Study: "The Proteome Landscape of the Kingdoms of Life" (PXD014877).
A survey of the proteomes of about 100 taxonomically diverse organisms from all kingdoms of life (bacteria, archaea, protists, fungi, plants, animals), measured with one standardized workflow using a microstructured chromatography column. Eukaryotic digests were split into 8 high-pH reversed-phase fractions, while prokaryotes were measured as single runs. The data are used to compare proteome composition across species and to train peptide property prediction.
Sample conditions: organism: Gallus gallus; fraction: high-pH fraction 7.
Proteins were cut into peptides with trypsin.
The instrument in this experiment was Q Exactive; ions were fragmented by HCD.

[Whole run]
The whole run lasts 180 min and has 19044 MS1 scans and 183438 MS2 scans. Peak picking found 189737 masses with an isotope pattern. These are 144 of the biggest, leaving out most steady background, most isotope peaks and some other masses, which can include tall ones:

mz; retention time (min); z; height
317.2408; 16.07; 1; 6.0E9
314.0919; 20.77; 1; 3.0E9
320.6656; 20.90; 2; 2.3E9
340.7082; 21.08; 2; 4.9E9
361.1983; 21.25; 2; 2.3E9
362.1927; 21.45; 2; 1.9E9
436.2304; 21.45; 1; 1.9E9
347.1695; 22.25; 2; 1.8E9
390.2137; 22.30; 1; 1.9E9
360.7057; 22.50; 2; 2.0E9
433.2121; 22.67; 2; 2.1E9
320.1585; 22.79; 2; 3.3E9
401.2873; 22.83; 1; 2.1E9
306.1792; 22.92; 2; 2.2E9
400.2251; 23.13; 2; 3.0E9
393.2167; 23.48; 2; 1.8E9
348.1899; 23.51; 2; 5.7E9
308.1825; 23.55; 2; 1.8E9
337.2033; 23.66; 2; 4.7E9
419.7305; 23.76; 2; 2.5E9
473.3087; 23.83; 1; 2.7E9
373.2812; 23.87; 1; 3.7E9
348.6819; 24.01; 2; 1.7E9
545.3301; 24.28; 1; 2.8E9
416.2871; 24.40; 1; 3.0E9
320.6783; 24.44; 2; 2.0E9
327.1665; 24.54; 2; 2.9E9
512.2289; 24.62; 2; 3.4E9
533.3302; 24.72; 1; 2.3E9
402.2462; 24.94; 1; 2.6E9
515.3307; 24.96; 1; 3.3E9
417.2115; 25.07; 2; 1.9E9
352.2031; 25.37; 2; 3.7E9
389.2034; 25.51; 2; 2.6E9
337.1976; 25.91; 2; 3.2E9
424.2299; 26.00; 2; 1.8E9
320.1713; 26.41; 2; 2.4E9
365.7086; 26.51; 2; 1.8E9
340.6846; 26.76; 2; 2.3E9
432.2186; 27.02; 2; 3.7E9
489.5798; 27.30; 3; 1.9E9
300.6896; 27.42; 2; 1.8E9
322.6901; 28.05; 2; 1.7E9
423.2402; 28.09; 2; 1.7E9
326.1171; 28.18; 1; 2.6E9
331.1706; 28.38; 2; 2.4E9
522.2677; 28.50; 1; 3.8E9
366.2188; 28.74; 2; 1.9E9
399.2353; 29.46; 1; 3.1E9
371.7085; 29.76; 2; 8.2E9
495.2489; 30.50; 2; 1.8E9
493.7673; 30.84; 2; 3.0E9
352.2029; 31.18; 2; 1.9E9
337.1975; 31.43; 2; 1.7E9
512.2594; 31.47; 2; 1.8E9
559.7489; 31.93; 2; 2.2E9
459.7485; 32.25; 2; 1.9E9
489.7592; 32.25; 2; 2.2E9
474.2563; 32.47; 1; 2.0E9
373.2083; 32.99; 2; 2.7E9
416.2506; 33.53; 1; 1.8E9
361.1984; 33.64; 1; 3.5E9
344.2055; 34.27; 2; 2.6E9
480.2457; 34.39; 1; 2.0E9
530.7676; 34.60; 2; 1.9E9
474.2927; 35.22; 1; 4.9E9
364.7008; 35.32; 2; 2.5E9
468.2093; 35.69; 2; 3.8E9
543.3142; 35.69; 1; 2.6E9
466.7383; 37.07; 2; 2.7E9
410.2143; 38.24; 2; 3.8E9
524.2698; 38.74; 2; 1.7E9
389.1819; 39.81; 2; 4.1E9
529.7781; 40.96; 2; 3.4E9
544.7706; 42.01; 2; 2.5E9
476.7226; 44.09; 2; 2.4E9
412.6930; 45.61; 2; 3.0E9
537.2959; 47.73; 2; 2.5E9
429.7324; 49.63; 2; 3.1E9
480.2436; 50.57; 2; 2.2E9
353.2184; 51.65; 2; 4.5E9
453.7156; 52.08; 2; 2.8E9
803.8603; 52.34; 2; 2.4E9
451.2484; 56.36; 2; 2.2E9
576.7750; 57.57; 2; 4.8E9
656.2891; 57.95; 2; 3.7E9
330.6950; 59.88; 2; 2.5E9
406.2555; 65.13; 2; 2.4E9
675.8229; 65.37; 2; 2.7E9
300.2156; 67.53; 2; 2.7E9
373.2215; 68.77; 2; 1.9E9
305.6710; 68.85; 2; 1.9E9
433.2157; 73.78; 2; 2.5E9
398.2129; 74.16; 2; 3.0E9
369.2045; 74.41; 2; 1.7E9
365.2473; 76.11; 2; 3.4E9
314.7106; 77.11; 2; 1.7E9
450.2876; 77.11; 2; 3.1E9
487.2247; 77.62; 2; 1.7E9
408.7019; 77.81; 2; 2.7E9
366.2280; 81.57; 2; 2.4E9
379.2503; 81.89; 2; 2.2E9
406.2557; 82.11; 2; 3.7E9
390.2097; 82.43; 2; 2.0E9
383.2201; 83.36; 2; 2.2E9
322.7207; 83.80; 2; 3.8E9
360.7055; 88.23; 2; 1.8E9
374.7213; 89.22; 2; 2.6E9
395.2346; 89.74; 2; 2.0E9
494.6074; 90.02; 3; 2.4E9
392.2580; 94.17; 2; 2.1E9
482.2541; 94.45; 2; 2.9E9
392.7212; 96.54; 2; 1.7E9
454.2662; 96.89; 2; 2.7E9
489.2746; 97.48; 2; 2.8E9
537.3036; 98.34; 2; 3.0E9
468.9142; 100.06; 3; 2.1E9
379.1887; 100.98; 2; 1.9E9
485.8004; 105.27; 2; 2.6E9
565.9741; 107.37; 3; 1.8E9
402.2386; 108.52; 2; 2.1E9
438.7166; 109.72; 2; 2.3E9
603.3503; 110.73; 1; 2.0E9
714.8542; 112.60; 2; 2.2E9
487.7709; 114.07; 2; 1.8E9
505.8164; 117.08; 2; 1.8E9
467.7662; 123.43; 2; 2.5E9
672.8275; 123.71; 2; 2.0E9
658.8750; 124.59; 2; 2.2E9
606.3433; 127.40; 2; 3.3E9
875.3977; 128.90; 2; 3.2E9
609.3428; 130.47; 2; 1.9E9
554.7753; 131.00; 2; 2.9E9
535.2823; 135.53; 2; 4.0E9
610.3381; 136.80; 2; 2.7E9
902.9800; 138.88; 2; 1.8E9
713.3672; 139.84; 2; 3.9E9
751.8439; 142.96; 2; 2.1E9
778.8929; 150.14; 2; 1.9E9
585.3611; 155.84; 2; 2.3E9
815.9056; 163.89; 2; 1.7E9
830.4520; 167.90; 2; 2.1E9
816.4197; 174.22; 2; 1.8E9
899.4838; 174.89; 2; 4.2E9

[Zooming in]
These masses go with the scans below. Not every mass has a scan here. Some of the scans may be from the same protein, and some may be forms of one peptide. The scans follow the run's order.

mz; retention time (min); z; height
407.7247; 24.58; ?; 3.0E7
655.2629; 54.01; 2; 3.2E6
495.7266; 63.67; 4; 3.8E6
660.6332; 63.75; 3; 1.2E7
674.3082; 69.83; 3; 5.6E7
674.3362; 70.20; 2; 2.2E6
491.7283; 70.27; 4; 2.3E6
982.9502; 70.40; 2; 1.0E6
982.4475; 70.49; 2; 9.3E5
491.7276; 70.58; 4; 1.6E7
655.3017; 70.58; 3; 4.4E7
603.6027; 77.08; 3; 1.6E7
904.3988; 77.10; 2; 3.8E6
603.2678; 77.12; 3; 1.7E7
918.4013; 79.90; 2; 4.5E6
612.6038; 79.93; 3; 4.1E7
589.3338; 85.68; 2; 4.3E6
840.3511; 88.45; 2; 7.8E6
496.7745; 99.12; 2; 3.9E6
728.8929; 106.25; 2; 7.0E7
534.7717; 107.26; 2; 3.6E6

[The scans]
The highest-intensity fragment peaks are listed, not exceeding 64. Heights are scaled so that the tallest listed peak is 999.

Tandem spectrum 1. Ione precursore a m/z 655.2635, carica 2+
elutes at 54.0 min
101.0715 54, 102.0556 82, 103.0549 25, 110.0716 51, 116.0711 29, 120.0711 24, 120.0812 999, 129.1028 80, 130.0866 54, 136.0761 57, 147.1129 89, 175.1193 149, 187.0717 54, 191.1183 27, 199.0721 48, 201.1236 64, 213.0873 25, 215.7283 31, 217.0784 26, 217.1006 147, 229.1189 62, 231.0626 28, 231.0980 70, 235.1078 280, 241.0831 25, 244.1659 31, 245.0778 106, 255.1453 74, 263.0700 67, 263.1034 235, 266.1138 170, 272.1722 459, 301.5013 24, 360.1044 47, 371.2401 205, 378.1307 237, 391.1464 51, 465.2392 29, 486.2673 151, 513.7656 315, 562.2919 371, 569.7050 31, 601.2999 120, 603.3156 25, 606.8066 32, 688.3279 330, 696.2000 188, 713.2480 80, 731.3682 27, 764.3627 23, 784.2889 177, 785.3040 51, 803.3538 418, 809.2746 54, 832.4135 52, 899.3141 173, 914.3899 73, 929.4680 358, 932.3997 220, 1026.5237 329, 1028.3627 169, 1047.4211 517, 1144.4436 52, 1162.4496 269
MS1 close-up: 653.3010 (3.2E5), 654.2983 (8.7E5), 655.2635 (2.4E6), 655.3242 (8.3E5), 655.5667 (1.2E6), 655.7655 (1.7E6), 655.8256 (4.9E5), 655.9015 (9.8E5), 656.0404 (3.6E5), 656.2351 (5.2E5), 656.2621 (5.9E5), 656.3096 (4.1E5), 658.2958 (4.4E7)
Interpreted peaks: 175.1193 = y1 | 272.1722 = y2 | 371.2401 = y3 | 486.2673 = y4 | 601.2999 = y5 | 688.3279 = y6 | 803.3538 = y7 | 932.3997 = y8 | 1047.4211 = y9 | 1162.4496 = y10 | 263.1034 = b2 | 378.1307 = b3 | 255.1453 = y2-NH3 | 914.3899 = y8-H2O | 1144.4436 = y10-H2O | 235.1078 = a2 | 231.0626 = DD internal | 245.0778 = DE internal | 360.1044 = DDE internal | 102.0556 = imm E | 120.0812 = imm F
Best hit: FDDEDSDDVPR (0.99)
From: RNA-binding protein 25 (RBM25, A0A8V0ZGT8)

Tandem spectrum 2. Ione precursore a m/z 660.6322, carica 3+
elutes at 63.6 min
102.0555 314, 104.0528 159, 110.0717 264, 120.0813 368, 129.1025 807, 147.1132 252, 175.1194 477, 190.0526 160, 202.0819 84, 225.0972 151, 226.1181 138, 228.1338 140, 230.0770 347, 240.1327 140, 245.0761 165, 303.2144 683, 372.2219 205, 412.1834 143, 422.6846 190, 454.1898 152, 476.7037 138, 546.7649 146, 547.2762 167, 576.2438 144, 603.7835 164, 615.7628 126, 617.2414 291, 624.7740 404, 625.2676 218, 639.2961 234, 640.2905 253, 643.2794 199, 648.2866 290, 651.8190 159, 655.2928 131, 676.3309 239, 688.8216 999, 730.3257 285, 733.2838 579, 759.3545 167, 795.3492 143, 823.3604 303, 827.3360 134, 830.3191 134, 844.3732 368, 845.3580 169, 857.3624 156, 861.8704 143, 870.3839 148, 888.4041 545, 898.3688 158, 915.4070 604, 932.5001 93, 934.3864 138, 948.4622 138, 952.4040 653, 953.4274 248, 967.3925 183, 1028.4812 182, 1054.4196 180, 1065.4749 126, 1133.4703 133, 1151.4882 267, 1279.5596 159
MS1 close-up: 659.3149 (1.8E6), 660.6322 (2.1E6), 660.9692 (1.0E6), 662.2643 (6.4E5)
Interpreted peaks: 175.1194 = y1 | 303.2144 = y2 | 547.2762 = y4 | 676.3309 = y5 | 823.3604 = y6 | 412.1834 = y6^2+ | 952.4040 = y7 | 476.7037 = y7^2+ | 1065.4749 = y8 | 861.8704 = y14^2+ | 617.2414 = b5 | 730.3257 = b6 | 844.3732 = b7 | 422.6846 = b7^2+ | 915.4070 = b8 | 1028.4812 = b9 | 888.4041 = y7-CH4SO | 934.3864 = y7-H2O | 795.3492 = y13-H2O^2+ | 240.1327 = b2-H2O | 827.3360 = b7-NH3 | 898.3688 = b8-NH3 | 639.2961 = p-CH4SO^3+ | 102.0555 = imm E | 104.0528 = imm M
Best hit: KEDEDINAIEM(+15.99)EEDKR (0.99)
From: RNA-binding protein 25 (RBM25, A0A8V0ZGT8)

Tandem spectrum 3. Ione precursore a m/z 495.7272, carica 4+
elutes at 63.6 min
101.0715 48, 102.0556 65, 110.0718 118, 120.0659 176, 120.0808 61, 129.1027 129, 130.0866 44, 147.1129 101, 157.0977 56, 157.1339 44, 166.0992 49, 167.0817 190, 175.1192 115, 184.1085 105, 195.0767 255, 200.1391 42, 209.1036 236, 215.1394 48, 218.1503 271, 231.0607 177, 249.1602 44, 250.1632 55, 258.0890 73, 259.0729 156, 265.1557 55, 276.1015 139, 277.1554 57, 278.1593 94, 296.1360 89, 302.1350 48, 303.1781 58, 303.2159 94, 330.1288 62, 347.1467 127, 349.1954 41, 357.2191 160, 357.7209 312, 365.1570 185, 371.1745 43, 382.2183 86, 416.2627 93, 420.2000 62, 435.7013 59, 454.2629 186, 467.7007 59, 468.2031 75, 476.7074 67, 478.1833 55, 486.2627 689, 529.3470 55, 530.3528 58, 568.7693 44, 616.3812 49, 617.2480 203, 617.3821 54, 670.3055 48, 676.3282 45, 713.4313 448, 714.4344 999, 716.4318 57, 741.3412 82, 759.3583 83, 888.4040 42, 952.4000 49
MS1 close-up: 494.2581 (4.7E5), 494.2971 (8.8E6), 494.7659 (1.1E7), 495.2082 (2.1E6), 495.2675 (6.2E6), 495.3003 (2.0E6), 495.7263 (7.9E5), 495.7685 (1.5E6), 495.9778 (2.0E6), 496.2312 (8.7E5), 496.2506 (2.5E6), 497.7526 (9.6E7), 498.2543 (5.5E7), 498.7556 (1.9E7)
Same neutral mass as scan 2, at another charge and at about the same time. The peaks in common include that scan's b5, y1, y2, y5, y7 and y7^2+.
Interpreted peaks: 175.1192 = y1 | 303.2159 = y2 | 676.3282 = y5 | 952.4000 = y7 | 476.7074 = y7^2+ | 568.7693 = y9^2+ | 617.2480 = b5 | 888.4040 = y7-CH4SO | 467.7007 = y7-H2O^2+ | 102.0556 = imm E
Best hit: KEDEDINAIEM(+15.99)EEDKR (0.90)
From: RNA-binding protein 25 (RBM25, A0A8V0ZGT8)

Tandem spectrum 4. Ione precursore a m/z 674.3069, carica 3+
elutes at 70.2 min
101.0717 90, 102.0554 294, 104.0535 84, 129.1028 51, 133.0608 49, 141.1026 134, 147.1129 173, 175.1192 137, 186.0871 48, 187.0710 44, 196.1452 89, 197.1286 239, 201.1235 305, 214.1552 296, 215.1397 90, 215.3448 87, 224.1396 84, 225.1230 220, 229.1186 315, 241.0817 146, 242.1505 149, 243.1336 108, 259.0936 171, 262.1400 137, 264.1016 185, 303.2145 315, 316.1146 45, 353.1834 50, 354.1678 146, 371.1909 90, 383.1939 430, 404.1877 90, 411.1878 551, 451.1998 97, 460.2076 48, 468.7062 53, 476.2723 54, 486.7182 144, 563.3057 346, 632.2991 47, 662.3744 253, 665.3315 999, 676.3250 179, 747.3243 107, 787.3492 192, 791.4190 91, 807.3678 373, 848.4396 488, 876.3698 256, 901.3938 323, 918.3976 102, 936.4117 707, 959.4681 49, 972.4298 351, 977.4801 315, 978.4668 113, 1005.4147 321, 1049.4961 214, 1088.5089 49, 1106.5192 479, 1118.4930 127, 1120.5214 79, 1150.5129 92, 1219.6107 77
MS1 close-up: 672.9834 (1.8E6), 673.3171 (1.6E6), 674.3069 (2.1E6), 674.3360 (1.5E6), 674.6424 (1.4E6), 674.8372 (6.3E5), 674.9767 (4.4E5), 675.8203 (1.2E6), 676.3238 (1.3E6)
Interpreted peaks: 175.1192 = y1 | 303.2145 = y2 | 676.3250 = y5 | 807.3678 = y6 | 404.1877 = y6^2+ | 936.4117 = y7 | 468.7062 = y7^2+ | 1049.4961 = y8 | 918.3976 = y15^2+ | 787.3492 = b6 | 901.3938 = b7 | 451.1998 = b7^2+ | 972.4298 = b8 | 486.7182 = b8^2+ | 665.3315 = y11-H2O^2+ | 102.0554 = imm E | 104.0535 = imm M
Best hit: K(+57.02)EDEDINAIEMEEDKR (0.25) / KE(+57.02)DEDINAIEMEEDKR (0.20) / KEDE(+57.02)DINAIEMEEDKR (0.15) / KEDED(+57.02)INAIEMEEDKR (0.05) / something unlisted (0.35)
From: RNA-binding protein 25 (RBM25, A0A8V0ZGT8), if the peptide is right

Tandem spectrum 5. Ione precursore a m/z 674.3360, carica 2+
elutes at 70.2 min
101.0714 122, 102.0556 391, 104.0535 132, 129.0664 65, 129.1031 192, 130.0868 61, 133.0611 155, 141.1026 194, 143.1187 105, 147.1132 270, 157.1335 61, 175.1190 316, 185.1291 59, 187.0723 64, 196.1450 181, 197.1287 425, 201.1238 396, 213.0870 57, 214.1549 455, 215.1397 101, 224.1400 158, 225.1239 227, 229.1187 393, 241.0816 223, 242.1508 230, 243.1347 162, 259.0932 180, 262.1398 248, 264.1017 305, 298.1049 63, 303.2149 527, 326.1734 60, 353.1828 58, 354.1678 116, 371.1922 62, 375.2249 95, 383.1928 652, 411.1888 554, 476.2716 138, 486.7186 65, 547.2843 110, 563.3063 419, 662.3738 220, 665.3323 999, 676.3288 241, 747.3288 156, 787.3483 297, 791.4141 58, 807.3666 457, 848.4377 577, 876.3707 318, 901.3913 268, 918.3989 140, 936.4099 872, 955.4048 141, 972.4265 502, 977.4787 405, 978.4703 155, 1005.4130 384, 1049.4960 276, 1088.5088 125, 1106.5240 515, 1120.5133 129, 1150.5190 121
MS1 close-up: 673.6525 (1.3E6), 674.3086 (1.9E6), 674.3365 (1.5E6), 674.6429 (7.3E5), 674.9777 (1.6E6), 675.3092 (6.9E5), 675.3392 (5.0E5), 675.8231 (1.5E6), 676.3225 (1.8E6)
Compared with scan 2, the neutral mass is about 632.22 Da lighter. The peaks in common include scan 2's y1, y2, y4 and y5.
Interpreted peaks: 175.1190 = y1 | 303.2149 = y2 | 547.2843 = y4 | 676.3288 = y5 | 807.3666 = y6 | 936.4099 = y7 | 1049.4960 = y8 | 918.3989 = y7-H2O | 665.3323 = p-H2O^2+ | 102.0556 = imm E | 104.0535 = imm M
Best hit: INAIEMEEDKR (0.90)
From: RNA-binding protein 25 (RBM25, A0A8V0ZGT8)
Probably co-isolated: QLDEGEISTIDK [z=2] - 147.1132 = y1 | 242.1508 = b2 | 262.1398 = y2 | 375.2249 = y3 | 476.2716 = y4 | 563.3063 = y5 | 1106.5240 = y10

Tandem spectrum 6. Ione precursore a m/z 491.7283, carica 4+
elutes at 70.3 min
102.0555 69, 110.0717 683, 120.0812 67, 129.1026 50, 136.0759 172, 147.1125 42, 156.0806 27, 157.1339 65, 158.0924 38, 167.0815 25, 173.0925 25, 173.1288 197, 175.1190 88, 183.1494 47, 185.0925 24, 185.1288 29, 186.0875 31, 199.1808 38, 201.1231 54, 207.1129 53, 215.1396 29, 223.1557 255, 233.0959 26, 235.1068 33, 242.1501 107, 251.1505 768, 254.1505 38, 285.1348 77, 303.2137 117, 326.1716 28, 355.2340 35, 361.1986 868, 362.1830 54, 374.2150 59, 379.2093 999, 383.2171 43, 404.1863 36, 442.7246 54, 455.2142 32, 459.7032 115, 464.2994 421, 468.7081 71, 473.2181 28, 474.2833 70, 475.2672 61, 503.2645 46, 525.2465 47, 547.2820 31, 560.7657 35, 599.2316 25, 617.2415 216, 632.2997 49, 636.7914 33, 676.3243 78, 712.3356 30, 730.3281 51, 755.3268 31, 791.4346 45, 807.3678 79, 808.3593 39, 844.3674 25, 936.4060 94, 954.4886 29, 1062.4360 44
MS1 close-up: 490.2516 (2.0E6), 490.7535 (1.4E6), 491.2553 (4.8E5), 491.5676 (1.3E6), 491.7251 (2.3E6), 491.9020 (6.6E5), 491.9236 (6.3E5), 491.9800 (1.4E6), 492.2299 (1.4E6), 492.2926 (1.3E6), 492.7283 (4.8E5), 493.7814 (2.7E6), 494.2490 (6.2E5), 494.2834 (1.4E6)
Compared with scan 2, this peptide measures about 15.99 Da lighter. Shared peaks include scan 2's b5, b6, b7, y1, y2, y4 and y5. Moved by the same mass, divided by the ion's charge: that scan's y6 to 807.3678, y6^2+ to 404.1863, y7 to 936.4060, y7^2+ to 468.7081.
Interpreted peaks: 175.1190 = y1 | 303.2137 = y2 | 547.2820 = y4 | 676.3243 = y5 | 807.3678 = y6 | 404.1863 = y6^2+ | 936.4060 = y7 | 468.7081 = y7^2+ | 525.2465 = y8^2+ | 560.7657 = y9^2+ | 617.2415 = b5 | 730.3281 = b6 | 844.3674 = b7 | 158.0924 = y1-NH3 | 459.7032 = y7-H2O^2+ | 599.2316 = b5-H2O | 102.0555 = imm E
Best hit: KEDEDINAIEMEEDKR (0.99)
From: RNA-binding protein 25 (RBM25, A0A8V0ZGT8)

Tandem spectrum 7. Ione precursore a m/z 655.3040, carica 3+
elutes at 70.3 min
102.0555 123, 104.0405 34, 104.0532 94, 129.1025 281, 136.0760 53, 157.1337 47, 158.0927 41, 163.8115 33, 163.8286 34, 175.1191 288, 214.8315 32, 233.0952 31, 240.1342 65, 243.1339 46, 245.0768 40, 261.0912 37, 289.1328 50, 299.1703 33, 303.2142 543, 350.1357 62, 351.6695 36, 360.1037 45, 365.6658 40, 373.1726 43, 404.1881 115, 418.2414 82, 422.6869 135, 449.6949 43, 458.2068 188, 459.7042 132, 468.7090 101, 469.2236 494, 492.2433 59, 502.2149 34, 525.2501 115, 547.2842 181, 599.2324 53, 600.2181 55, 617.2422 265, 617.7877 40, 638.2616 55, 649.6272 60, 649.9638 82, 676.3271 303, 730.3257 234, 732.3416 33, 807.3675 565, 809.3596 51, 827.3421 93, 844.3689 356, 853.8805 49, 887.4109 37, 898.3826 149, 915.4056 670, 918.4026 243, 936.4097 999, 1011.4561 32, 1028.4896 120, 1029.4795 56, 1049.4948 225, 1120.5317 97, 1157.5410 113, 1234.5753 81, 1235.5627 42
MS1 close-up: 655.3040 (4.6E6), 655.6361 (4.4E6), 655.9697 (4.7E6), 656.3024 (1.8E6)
Same neutral mass as scan 6, at another charge and at about the same time. The peaks in common include that scan's y2, y4, y5, y6, y6^2+, y7, y7^2+ and y8^2+.
Interpreted peaks: 175.1191 = y1 | 303.2142 = y2 | 418.2414 = y3 | 547.2842 = y4 | 676.3271 = y5 | 807.3675 = y6 | 404.1881 = y6^2+ | 936.4097 = y7 | 468.7090 = y7^2+ | 1049.4948 = y8 | 525.2501 = y8^2+ | 1120.5317 = y9 | 1234.5753 = y10 | 617.7877 = y10^2+ | 853.8805 = y14^2+ | 918.4026 = y15^2+ | 373.1726 = b3 | 502.2149 = b4 | 617.2422 = b5 | 730.3257 = b6 | 365.6658 = b6^2+ | 844.3689 = b7 | 422.6869 = b7^2+ | 915.4056 = b8 | 458.2068 = b8^2+ | 1028.4896 = b9 | 1157.5410 = b10 | 158.0927 = y1-NH3 | 459.7042 = y7-H2O^2+ | 240.1342 = b2-H2O | 599.2324 = b5-H2O | 600.2181 = b5-NH3 | 827.3421 = b7-NH3 | 898.3826 = b8-NH3 | 449.6949 = b8-NH3^2+ | 1011.4561 = b9-NH3 | 887.4109 = a8 | 649.6272 = p-NH3^3+ | 233.0952 = EM-CO internal | 243.1339 = IE internal | 245.0768 = ED internal | 261.0912 = EM internal | 299.1703 = INA internal | 360.1037 = DED internal | 102.0555 = imm E | 104.0532 = imm M | 649.9638 = p-NH3^3+ M+1
Best hit: KEDEDINAIEMEEDKR (0.99)
From: RNA-binding protein 25 (RBM25, A0A8V0ZGT8)

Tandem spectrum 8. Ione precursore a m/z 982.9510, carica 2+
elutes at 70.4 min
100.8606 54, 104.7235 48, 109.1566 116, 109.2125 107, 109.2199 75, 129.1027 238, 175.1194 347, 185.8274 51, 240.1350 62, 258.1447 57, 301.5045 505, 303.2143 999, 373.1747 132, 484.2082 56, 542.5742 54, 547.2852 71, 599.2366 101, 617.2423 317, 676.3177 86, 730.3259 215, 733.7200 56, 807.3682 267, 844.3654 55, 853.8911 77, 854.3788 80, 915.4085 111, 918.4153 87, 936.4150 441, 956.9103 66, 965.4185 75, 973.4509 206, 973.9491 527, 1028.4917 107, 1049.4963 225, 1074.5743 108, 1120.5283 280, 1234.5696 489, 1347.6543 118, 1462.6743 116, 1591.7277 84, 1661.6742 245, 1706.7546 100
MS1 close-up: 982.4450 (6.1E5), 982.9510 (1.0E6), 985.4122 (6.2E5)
Interpreted peaks: 175.1194 = y1 | 303.2143 = y2 | 547.2852 = y4 | 676.3177 = y5 | 807.3682 = y6 | 936.4150 = y7 | 1049.4963 = y8 | 1120.5283 = y9 | 1234.5696 = y10 | 1347.6543 = y11 | 1462.6743 = y12 | 1591.7277 = y13 | 1706.7546 = y14 | 853.8911 = y14^2+ | 918.4153 = y15^2+ | 258.1447 = b2 | 373.1747 = b3 | 617.2423 = b5 | 730.3259 = b6 | 844.3654 = b7 | 915.4085 = b8 | 1028.4917 = b9 | 1661.6742 = b14 | 240.1350 = b2-H2O | 484.2082 = b4-H2O | 599.2366 = b5-H2O | 973.4509 = p-H2O^2+ | 973.9491 = p-NH3^2+
Best hit: KEDEDINAIEMEEDKR isolated at M+1 (0.99)
From: RNA-binding protein 25 (RBM25, A0A8V0ZGT8)

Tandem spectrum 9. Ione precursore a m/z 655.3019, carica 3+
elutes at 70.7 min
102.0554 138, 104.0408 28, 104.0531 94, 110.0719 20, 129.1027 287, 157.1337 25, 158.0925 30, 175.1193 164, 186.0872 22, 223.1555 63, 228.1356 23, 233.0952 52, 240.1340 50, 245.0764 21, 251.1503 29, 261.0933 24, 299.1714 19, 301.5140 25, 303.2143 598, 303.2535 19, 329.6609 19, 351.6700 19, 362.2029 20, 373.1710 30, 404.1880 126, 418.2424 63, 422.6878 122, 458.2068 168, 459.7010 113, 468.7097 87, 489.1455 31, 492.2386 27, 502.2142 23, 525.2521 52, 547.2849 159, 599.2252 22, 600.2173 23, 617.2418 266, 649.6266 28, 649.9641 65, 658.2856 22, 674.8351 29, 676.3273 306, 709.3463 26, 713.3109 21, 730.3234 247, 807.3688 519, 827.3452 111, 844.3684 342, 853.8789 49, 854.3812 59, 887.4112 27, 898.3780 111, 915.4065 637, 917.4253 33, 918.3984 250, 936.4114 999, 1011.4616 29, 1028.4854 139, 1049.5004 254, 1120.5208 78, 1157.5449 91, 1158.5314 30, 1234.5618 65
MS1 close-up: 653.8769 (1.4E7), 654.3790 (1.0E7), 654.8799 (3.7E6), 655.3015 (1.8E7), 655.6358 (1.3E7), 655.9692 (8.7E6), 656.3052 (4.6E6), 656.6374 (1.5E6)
Same neutral mass as scan 6, at another charge and at about the same time. Recurring here: that scan's y2, y4, y5, y6, y6^2+, y7, y7^2+ and y8^2+.
Interpreted peaks: 175.1193 = y1 | 303.2143 = y2 | 418.2424 = y3 | 547.2849 = y4 | 676.3273 = y5 | 807.3688 = y6 | 404.1880 = y6^2+ | 936.4114 = y7 | 468.7097 = y7^2+ | 1049.5004 = y8 | 525.2521 = y8^2+ | 1120.5208 = y9 | 1234.5618 = y10 | 853.8789 = y14^2+ | 918.3984 = y15^2+ | 373.1710 = b3 | 502.2142 = b4 | 617.2418 = b5 | 730.3234 = b6 | 844.3684 = b7 | 422.6878 = b7^2+ | 915.4065 = b8 | 458.2068 = b8^2+ | 1028.4854 = b9 | 1157.5449 = b10 | 158.0925 = y1-NH3 | 329.6609 = y5-H2O^2+ | 459.7010 = y7-H2O^2+ | 240.1340 = b2-H2O | 599.2252 = b5-H2O | 600.2173 = b5-NH3 | 827.3452 = b7-NH3 | 898.3780 = b8-NH3 | 1011.4616 = b9-NH3 | 887.4112 = a8 | 649.6266 = p-NH3^3+ | 186.0872 = NA internal | 228.1356 = IN internal | 245.0764 = ED internal | 299.1714 = INA internal | 489.1455 = EDED internal | 102.0554 = imm E | 104.0531 = imm M | 854.3812 = y14^2+ M+1
Best hit: KEDEDINAIEMEEDKR (0.99)
From: RNA-binding protein 25 (RBM25, A0A8V0ZGT8)

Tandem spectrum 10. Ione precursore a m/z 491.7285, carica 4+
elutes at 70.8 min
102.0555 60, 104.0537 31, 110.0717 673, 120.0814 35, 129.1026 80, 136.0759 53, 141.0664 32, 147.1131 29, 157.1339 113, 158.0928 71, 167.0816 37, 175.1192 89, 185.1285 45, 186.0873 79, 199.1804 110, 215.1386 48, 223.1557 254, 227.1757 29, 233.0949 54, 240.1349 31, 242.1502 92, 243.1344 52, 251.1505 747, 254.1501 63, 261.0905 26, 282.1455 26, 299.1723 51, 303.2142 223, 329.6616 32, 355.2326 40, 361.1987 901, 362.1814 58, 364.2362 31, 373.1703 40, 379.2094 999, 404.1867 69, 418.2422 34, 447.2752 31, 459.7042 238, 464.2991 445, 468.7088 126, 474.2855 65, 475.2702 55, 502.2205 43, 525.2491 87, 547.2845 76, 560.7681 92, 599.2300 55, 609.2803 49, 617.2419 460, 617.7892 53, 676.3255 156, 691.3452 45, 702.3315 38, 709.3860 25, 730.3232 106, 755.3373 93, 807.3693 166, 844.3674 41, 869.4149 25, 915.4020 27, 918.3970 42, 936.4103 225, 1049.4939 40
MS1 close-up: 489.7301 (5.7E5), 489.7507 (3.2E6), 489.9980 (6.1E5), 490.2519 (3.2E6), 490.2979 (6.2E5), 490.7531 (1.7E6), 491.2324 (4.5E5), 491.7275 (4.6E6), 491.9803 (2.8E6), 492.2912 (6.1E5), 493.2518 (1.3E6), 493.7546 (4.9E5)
The same precursor as scan 6. The peaks in common include scan 6's y4, y5, y6, y6^2+, y7, y7^2+, y8^2+ and y9^2+.
Interpreted peaks: 175.1192 = y1 | 303.2142 = y2 | 418.2422 = y3 | 547.2845 = y4 | 676.3255 = y5 | 807.3693 = y6 | 404.1867 = y6^2+ | 936.4103 = y7 | 468.7088 = y7^2+ | 1049.4939 = y8 | 525.2491 = y8^2+ | 560.7681 = y9^2+ | 617.7892 = y10^2+ | 918.3970 = y15^2+ | 373.1703 = b3 | 502.2205 = b4 | 617.2419 = b5 | 730.3232 = b6 | 844.3674 = b7 | 915.4020 = b8 | 158.0928 = y1-NH3 | 329.6616 = y5-H2O^2+ | 459.7042 = y7-H2O^2+ | 609.2803 = y10-NH3^2+ | 240.1349 = b2-H2O | 599.2300 = b5-H2O | 702.3315 = a6 | 299.1723 = INA internal | 102.0555 = imm E | 104.0537 = imm M
Best hit: KEDEDINAIEMEEDKR (0.99)
From: RNA-binding protein 25 (RBM25, A0A8V0ZGT8)

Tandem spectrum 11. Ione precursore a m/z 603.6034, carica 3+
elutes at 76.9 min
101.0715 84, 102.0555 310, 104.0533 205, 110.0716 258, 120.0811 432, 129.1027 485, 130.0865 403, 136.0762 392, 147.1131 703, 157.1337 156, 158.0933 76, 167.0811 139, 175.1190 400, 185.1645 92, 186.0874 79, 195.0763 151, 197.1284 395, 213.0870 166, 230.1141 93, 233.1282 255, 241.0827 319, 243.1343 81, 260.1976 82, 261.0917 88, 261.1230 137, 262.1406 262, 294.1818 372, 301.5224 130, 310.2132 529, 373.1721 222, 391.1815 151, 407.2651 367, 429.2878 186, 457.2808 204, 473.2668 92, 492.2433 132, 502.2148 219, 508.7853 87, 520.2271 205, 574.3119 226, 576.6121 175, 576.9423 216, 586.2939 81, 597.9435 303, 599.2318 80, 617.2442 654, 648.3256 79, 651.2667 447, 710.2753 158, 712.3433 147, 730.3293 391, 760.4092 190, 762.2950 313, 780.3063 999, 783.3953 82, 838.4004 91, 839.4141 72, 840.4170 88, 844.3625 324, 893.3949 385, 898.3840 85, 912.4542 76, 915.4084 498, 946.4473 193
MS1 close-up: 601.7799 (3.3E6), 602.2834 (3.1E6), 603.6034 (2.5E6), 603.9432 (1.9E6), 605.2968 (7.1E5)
Interpreted peaks: 147.1131 = y1 | 262.1406 = y2 | 391.1815 = y3 | 520.2271 = y4 | 651.2667 = y5 | 780.3063 = y6 | 893.3949 = y7 | 373.1721 = b3 | 502.2148 = b4 | 617.2442 = b5 | 730.3293 = b6 | 844.3625 = b7 | 915.4084 = b8 | 129.1027 = y1-H2O | 130.0865 = y1-NH3 | 762.2950 = y6-H2O | 599.2318 = b5-H2O | 898.3840 = b8-NH3 | 158.0933 = NA-CO internal | 186.0874 = NA internal | 243.1343 = IE internal | 261.0917 = EM internal | 102.0555 = imm E | 104.0533 = imm M
Best hit: KEDEDINAIEMEEDK isolated at M+1 (0.99)
From: RNA-binding protein 25 (RBM25, A0A8V0ZGT8)

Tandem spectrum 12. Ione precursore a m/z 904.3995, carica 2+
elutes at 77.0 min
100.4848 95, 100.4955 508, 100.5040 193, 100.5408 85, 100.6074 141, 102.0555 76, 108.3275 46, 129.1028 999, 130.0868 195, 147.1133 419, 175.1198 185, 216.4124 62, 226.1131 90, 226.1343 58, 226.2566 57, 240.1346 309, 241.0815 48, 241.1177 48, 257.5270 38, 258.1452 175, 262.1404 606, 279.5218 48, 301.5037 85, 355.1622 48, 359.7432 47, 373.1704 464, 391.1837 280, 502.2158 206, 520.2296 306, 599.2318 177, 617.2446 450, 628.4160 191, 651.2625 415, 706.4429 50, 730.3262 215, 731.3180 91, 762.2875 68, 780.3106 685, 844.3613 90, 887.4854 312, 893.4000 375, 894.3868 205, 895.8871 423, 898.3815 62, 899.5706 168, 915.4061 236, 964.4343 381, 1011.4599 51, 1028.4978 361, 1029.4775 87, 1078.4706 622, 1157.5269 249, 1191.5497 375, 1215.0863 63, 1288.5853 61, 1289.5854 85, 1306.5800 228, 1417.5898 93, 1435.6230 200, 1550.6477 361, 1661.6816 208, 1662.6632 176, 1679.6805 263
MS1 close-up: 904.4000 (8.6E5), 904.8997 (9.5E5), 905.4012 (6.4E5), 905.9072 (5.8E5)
Against scan 9, this peptide measures about 156.10 Da lighter. Recurring here: scan 9's b3, b4, b5, b6, b7, b8, b9 and b10. Moved by the same mass: scan 9's y2 to 147.1133 (y1 here), y3 to 262.1404 (y2 here), y4 to 391.1837 (y3 here), y5 to 520.2296 (y4 here), y6 to 651.2625 (y5 here).
Interpreted peaks: 147.1133 = y1 | 262.1404 = y2 | 391.1837 = y3 | 520.2296 = y4 | 651.2625 = y5 | 780.3106 = y6 | 893.4000 = y7 | 964.4343 = y8 | 1078.4706 = y9 | 1191.5497 = y10 | 1306.5800 = y11 | 1435.6230 = y12 | 1550.6477 = y13 | 1679.6805 = y14 | 258.1452 = b2 | 373.1704 = b3 | 502.2158 = b4 | 617.2446 = b5 | 730.3262 = b6 | 844.3613 = b7 | 915.4061 = b8 | 1028.4978 = b9 | 1157.5269 = b10 | 1288.5853 = b11 | 1417.5898 = b12 | 1661.6816 = b14 | 129.1028 = y1-H2O | 130.0868 = y1-NH3 | 762.2875 = y6-H2O | 1662.6632 = y14-NH3 | 240.1346 = b2-H2O | 241.1177 = b2-NH3 | 355.1622 = b3-H2O | 599.2318 = b5-H2O | 898.3815 = b8-NH3 | 1011.4599 = b9-NH3 | 895.8871 = p-NH3^2+ | 102.0555 = imm E | 1289.5854 = b11 M+1
Best hit: KEDEDINAIEMEEDK (0.99)
From: RNA-binding protein 25 (RBM25, A0A8V0ZGT8)

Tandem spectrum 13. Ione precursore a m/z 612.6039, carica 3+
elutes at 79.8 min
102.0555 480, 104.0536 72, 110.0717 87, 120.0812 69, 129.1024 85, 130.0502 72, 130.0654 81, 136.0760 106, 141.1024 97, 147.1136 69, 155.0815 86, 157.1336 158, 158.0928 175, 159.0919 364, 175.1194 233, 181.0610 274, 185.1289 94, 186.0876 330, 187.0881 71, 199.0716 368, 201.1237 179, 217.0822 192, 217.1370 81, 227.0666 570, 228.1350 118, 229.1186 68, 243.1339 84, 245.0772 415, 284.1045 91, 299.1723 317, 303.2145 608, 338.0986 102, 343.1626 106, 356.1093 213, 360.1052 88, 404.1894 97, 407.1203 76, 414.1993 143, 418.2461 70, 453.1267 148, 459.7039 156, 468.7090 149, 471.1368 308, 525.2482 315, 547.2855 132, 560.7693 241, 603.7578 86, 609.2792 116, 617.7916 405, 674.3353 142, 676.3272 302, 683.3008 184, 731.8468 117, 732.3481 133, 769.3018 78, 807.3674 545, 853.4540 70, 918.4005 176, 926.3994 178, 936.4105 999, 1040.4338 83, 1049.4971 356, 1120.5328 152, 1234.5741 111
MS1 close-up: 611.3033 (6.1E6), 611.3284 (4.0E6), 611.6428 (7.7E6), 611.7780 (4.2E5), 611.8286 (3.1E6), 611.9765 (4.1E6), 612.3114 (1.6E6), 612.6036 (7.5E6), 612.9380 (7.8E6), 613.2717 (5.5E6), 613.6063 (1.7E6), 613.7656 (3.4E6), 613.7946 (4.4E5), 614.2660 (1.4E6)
Compared with scan 9, the neutral mass is about 128.09 Da lighter. The peaks in common include scan 9's y6, y6^2+, y7, y7^2+, y8, y8^2+, y9 and y10. Shifted by that mass: scan 9's b3 to 245.0772 (b2 here).
Interpreted peaks: 175.1194 = y1 | 303.2145 = y2 | 418.2461 = y3 | 547.2855 = y4 | 676.3272 = y5 | 807.3674 = y6 | 404.1894 = y6^2+ | 936.4105 = y7 | 468.7090 = y7^2+ | 1049.4971 = y8 | 525.2482 = y8^2+ | 1120.5328 = y9 | 560.7693 = y9^2+ | 1234.5741 = y10 | 617.7916 = y10^2+ | 674.3353 = y11^2+ | 731.8468 = y12^2+ | 245.0772 = b2 | 158.0928 = y1-NH3 | 918.4005 = y7-H2O | 459.7039 = y7-H2O^2+ | 609.2792 = y10-NH3^2+ | 227.0666 = b2-H2O | 356.1093 = b3-H2O | 471.1368 = b4-H2O | 769.3018 = b7-H2O | 102.0555 = a1 | 217.0822 = a2 | 157.1336 = AI-CO internal | 185.1289 = AI internal | 186.0876 = NA internal | 201.1237 = DI-CO internal | 228.1350 = IN internal | 229.1186 = DI internal | 243.1339 = IE internal | 299.1723 = INA internal | 343.1626 = DIN internal | 360.1052 = DED internal | 414.1993 = DINA internal | 104.0536 = imm M | 732.3481 = y12^2+ M+1
Best hit: EDEDINAIEMEEDKR (0.99)
From: RNA-binding protein 25 (RBM25, A0A8V0ZGT8)

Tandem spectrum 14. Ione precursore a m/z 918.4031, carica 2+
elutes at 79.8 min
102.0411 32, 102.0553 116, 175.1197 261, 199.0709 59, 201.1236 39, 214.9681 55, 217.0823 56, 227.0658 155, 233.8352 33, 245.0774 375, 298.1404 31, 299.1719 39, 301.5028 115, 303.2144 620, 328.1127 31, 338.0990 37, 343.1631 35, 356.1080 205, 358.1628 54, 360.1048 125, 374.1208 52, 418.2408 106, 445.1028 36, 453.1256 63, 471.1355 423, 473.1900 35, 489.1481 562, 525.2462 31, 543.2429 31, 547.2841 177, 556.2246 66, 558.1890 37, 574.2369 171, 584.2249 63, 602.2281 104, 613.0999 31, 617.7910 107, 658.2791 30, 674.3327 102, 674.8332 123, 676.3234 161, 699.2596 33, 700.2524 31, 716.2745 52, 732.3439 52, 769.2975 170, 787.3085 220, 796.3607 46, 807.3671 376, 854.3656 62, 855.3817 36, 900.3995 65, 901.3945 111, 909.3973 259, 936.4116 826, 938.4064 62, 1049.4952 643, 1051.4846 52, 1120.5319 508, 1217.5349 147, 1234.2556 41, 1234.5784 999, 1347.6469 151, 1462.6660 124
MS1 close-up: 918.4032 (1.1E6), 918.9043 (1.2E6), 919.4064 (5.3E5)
The same neutral mass as scan 13, at another charge and at about the same time. Recurring here: that scan's y6, y7, y8, y8^2+, y9, y10, y10^2+ and y11^2+.
Interpreted peaks: 175.1197 = y1 | 303.2144 = y2 | 418.2408 = y3 | 547.2841 = y4 | 676.3234 = y5 | 807.3671 = y6 | 936.4116 = y7 | 1049.4952 = y8 | 525.2462 = y8^2+ | 1120.5319 = y9 | 1234.5784 = y10 | 617.7910 = y10^2+ | 1347.6469 = y11 | 674.3327 = y11^2+ | 1462.6660 = y12 | 796.3607 = y13^2+ | 245.0774 = b2 | 374.1208 = b3 | 489.1481 = b4 | 602.2281 = b5 | 716.2745 = b6 | 787.3085 = b7 | 900.3995 = b8 | 1217.5349 = y10-NH3 | 227.0658 = b2-H2O | 356.1080 = b3-H2O | 471.1355 = b4-H2O | 584.2249 = b5-H2O | 769.2975 = b7-H2O | 102.0553 = a1 | 217.0823 = a2 | 574.2369 = a5 | 909.3973 = p-H2O^2+ | 299.1719 = INA internal | 343.1631 = DIN internal | 358.1628 = EDI internal | 360.1048 = DED internal | 473.1900 = DEDI internal | 674.8332 = y11^2+ M+1
Best hit: EDEDINAIEMEEDKR (0.99)
From: RNA-binding protein 25 (RBM25, A0A8V0ZGT8)

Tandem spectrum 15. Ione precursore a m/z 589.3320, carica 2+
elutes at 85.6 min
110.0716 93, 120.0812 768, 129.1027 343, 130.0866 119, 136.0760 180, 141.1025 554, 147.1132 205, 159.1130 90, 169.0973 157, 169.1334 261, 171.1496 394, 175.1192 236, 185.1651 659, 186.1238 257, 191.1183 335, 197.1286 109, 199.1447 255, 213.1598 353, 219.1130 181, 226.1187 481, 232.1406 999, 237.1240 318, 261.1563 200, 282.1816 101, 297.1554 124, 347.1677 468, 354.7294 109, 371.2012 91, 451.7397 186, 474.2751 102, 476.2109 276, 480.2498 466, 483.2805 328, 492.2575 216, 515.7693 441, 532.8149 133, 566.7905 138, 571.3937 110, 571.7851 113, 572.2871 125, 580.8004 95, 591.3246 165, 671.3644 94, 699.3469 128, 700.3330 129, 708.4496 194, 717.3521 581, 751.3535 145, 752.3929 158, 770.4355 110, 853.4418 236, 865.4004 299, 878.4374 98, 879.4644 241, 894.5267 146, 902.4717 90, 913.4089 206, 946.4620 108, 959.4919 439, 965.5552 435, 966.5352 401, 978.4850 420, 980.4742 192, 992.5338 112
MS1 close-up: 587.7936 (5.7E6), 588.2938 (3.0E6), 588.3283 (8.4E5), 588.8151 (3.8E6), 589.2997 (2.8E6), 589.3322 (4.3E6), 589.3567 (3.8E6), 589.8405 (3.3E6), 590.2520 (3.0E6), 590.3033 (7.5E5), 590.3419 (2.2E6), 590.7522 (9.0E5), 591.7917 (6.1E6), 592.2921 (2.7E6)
Interpreted peaks: 147.1132 = y1 | 261.1563 = y2 | 879.4644 = y8 | 992.5338 = y9 | 671.3644 = b6 | 770.4355 = b7 | 129.1027 = y1-H2O | 130.0866 = y1-NH3 | 282.1816 = b2-NH3 | 120.0812 = imm F
Best hit: K(+57.02)LAVDSVFNK (0.40) / something unlisted (0.60)
From: RNA-binding protein 25 (RBM25, A0A8V0ZGT8), if the peptide is right

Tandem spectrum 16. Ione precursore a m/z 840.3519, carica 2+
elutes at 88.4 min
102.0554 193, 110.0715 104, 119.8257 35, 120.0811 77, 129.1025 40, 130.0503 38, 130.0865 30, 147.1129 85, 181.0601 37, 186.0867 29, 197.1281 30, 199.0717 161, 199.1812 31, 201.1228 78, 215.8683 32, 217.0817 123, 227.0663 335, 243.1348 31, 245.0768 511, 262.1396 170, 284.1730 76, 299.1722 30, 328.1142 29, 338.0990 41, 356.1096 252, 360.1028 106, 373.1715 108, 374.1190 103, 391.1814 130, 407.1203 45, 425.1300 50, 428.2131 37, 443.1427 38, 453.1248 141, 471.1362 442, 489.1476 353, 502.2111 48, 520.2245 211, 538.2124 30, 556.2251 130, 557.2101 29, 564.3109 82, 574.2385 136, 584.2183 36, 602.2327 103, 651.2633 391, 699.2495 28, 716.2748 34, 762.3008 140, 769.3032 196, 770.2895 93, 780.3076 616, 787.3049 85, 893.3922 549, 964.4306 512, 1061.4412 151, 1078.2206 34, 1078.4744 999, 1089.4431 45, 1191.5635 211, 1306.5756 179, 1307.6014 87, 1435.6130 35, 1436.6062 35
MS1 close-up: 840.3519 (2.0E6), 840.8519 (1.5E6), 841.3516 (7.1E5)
Compared with scan 12, this peptide measures about 128.10 Da lighter. The peaks in common include that scan's y5, y6, y7, y8, y9, y10, y11 and y12. Shifted by that mass: scan 12's b3 to 245.0768 (b2 here), b4 to 374.1190 (b3 here), b5 to 489.1476 (b4 here), b6 to 602.2327 (b5 here), b7 to 716.2748 (b6 here).
Interpreted peaks: 147.1129 = y1 | 262.1396 = y2 | 391.1814 = y3 | 520.2245 = y4 | 651.2633 = y5 | 780.3076 = y6 | 893.3922 = y7 | 964.4306 = y8 | 1078.4744 = y9 | 1191.5635 = y10 | 1306.5756 = y11 | 1435.6130 = y12 | 245.0768 = b2 | 374.1190 = b3 | 489.1476 = b4 | 602.2327 = b5 | 716.2748 = b6 | 787.3049 = b7 | 129.1025 = y1-H2O | 130.0865 = y1-NH3 | 373.1715 = y3-H2O | 502.2111 = y4-H2O | 762.3008 = y6-H2O | 1061.4412 = y9-NH3 | 227.0663 = b2-H2O | 356.1096 = b3-H2O | 471.1362 = b4-H2O | 584.2183 = b5-H2O | 699.2495 = b6-NH3 | 769.3032 = b7-H2O | 770.2895 = b7-NH3 | 102.0554 = a1 | 217.0817 = a2 | 574.2385 = a5 | 186.0867 = NA internal | 243.1348 = IE internal | 299.1722 = INA internal | 360.1028 = DED internal | 428.2131 = NAIE internal | 1436.6062 = y12 M+1
Best hit: EDEDINAIEMEEDK (0.99)
From: RNA-binding protein 25 (RBM25, A0A8V0ZGT8)

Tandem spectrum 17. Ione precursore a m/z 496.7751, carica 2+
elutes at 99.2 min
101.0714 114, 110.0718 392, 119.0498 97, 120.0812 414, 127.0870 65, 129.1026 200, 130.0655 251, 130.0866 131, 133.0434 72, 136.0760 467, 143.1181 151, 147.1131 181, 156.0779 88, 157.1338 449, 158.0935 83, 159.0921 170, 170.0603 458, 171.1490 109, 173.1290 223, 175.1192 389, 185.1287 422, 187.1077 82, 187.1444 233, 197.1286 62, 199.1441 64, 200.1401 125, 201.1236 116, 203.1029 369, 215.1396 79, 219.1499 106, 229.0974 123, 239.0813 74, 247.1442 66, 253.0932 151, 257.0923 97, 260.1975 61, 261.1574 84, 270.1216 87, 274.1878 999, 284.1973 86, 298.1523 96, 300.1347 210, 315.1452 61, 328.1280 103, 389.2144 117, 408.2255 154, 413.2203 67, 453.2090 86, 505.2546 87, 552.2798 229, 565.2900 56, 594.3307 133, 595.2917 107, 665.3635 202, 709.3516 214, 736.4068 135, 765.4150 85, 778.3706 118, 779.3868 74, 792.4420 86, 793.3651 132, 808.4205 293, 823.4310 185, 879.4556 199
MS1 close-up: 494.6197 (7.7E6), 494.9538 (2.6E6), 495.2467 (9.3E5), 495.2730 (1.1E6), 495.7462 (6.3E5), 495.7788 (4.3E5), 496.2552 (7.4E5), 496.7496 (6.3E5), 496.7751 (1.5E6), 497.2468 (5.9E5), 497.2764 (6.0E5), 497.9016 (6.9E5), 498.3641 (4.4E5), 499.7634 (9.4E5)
Interpreted peaks: 147.1131 = y1 | 261.1574 = y2 | 408.2255 = y3 | 594.3307 = y5 | 709.3516 = y6 | 808.4205 = y7 | 879.4556 = y8 | 185.1287 = b2 | 284.1973 = b3 | 129.1026 = y1-H2O | 130.0866 = y1-NH3 | 157.1338 = a2 | 120.0812 = imm F
Best hit: LAVDSVFNK (0.99)
From: RNA-binding protein 25 (RBM25, A0A8V0ZGT8)

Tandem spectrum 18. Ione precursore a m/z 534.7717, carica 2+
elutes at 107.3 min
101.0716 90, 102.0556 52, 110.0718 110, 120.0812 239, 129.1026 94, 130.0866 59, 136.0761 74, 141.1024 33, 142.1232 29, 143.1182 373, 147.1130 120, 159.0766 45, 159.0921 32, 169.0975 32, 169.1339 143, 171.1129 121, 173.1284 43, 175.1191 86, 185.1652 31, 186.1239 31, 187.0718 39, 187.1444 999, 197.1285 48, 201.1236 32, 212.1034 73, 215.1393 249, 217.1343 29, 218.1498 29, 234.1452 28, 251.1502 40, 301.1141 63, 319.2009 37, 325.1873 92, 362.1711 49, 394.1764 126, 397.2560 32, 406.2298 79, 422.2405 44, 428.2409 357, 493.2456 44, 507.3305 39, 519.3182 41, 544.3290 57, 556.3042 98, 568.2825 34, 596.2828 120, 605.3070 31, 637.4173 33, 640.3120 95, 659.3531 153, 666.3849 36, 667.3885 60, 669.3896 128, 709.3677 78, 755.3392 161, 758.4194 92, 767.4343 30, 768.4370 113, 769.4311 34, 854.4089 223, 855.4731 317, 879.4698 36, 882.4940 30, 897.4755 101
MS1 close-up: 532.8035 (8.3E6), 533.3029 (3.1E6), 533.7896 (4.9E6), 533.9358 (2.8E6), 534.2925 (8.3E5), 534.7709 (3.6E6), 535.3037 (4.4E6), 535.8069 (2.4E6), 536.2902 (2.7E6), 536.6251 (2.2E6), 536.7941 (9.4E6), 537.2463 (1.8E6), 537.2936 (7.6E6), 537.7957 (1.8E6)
Interpreted peaks: 147.1130 = y1 | 234.1452 = y2 | 394.1764 = y3 | 493.2456 = y4 | 640.3120 = y5 | 755.3392 = y6 | 854.4089 = y7 | 215.1393 = b2 | 129.1026 = y1-H2O | 130.0866 = y1-NH3 | 197.1285 = b2-H2O | 187.1444 = a2 | 362.1711 = VDF internal | 120.0812 = imm F
Best hit: TLVDFVC(+57.02)SK (0.99)
From: RNA-binding protein 25 (RBM25, A0A8V0ZGT8)

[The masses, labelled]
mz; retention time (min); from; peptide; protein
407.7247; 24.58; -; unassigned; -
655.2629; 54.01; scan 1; FDDEDSDDVPR; RBM25
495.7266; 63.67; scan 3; KEDEDINAIEM(+15.99)EEDKR; RBM25
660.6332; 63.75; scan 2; KEDEDINAIEM(+15.99)EEDKR; RBM25
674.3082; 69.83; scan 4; K(+57.02)EDEDINAIEMEEDKR (only a guess); RBM25, if the peptide is right
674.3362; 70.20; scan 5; INAIEMEEDKR; RBM25
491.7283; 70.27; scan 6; KEDEDINAIEMEEDKR; RBM25
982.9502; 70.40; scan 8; KEDEDINAIEMEEDKR isolated at M+1; RBM25
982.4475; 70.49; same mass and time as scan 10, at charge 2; KEDEDINAIEMEEDKR; RBM25
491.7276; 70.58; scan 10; KEDEDINAIEMEEDKR; RBM25
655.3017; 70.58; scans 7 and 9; KEDEDINAIEMEEDKR; RBM25
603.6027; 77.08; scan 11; KEDEDINAIEMEEDK isolated at M+1; RBM25
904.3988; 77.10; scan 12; KEDEDINAIEMEEDK; RBM25
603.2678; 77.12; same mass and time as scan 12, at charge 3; KEDEDINAIEMEEDK; RBM25
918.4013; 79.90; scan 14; EDEDINAIEMEEDKR; RBM25
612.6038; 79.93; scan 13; EDEDINAIEMEEDKR; RBM25
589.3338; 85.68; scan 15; K(+57.02)LAVDSVFNK (only a guess); RBM25, if the peptide is right
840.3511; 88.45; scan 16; EDEDINAIEMEEDK; RBM25
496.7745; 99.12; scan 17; LAVDSVFNK; RBM25
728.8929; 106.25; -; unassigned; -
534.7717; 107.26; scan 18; TLVDFVC(+57.02)SK; RBM25

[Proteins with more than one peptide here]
- Scans 1, 2, 3, 5, 6, 7, 8, 9, 10, 11, 12, 13, 14, 16, 17 and 18: 8 peptides of RNA-binding protein 25 (RBM25, A0A8V0ZGT8). These scans cover residues 241-256, 663-682 and 763-771 of its 817 residues. Scans 4 and 15 may belong here too.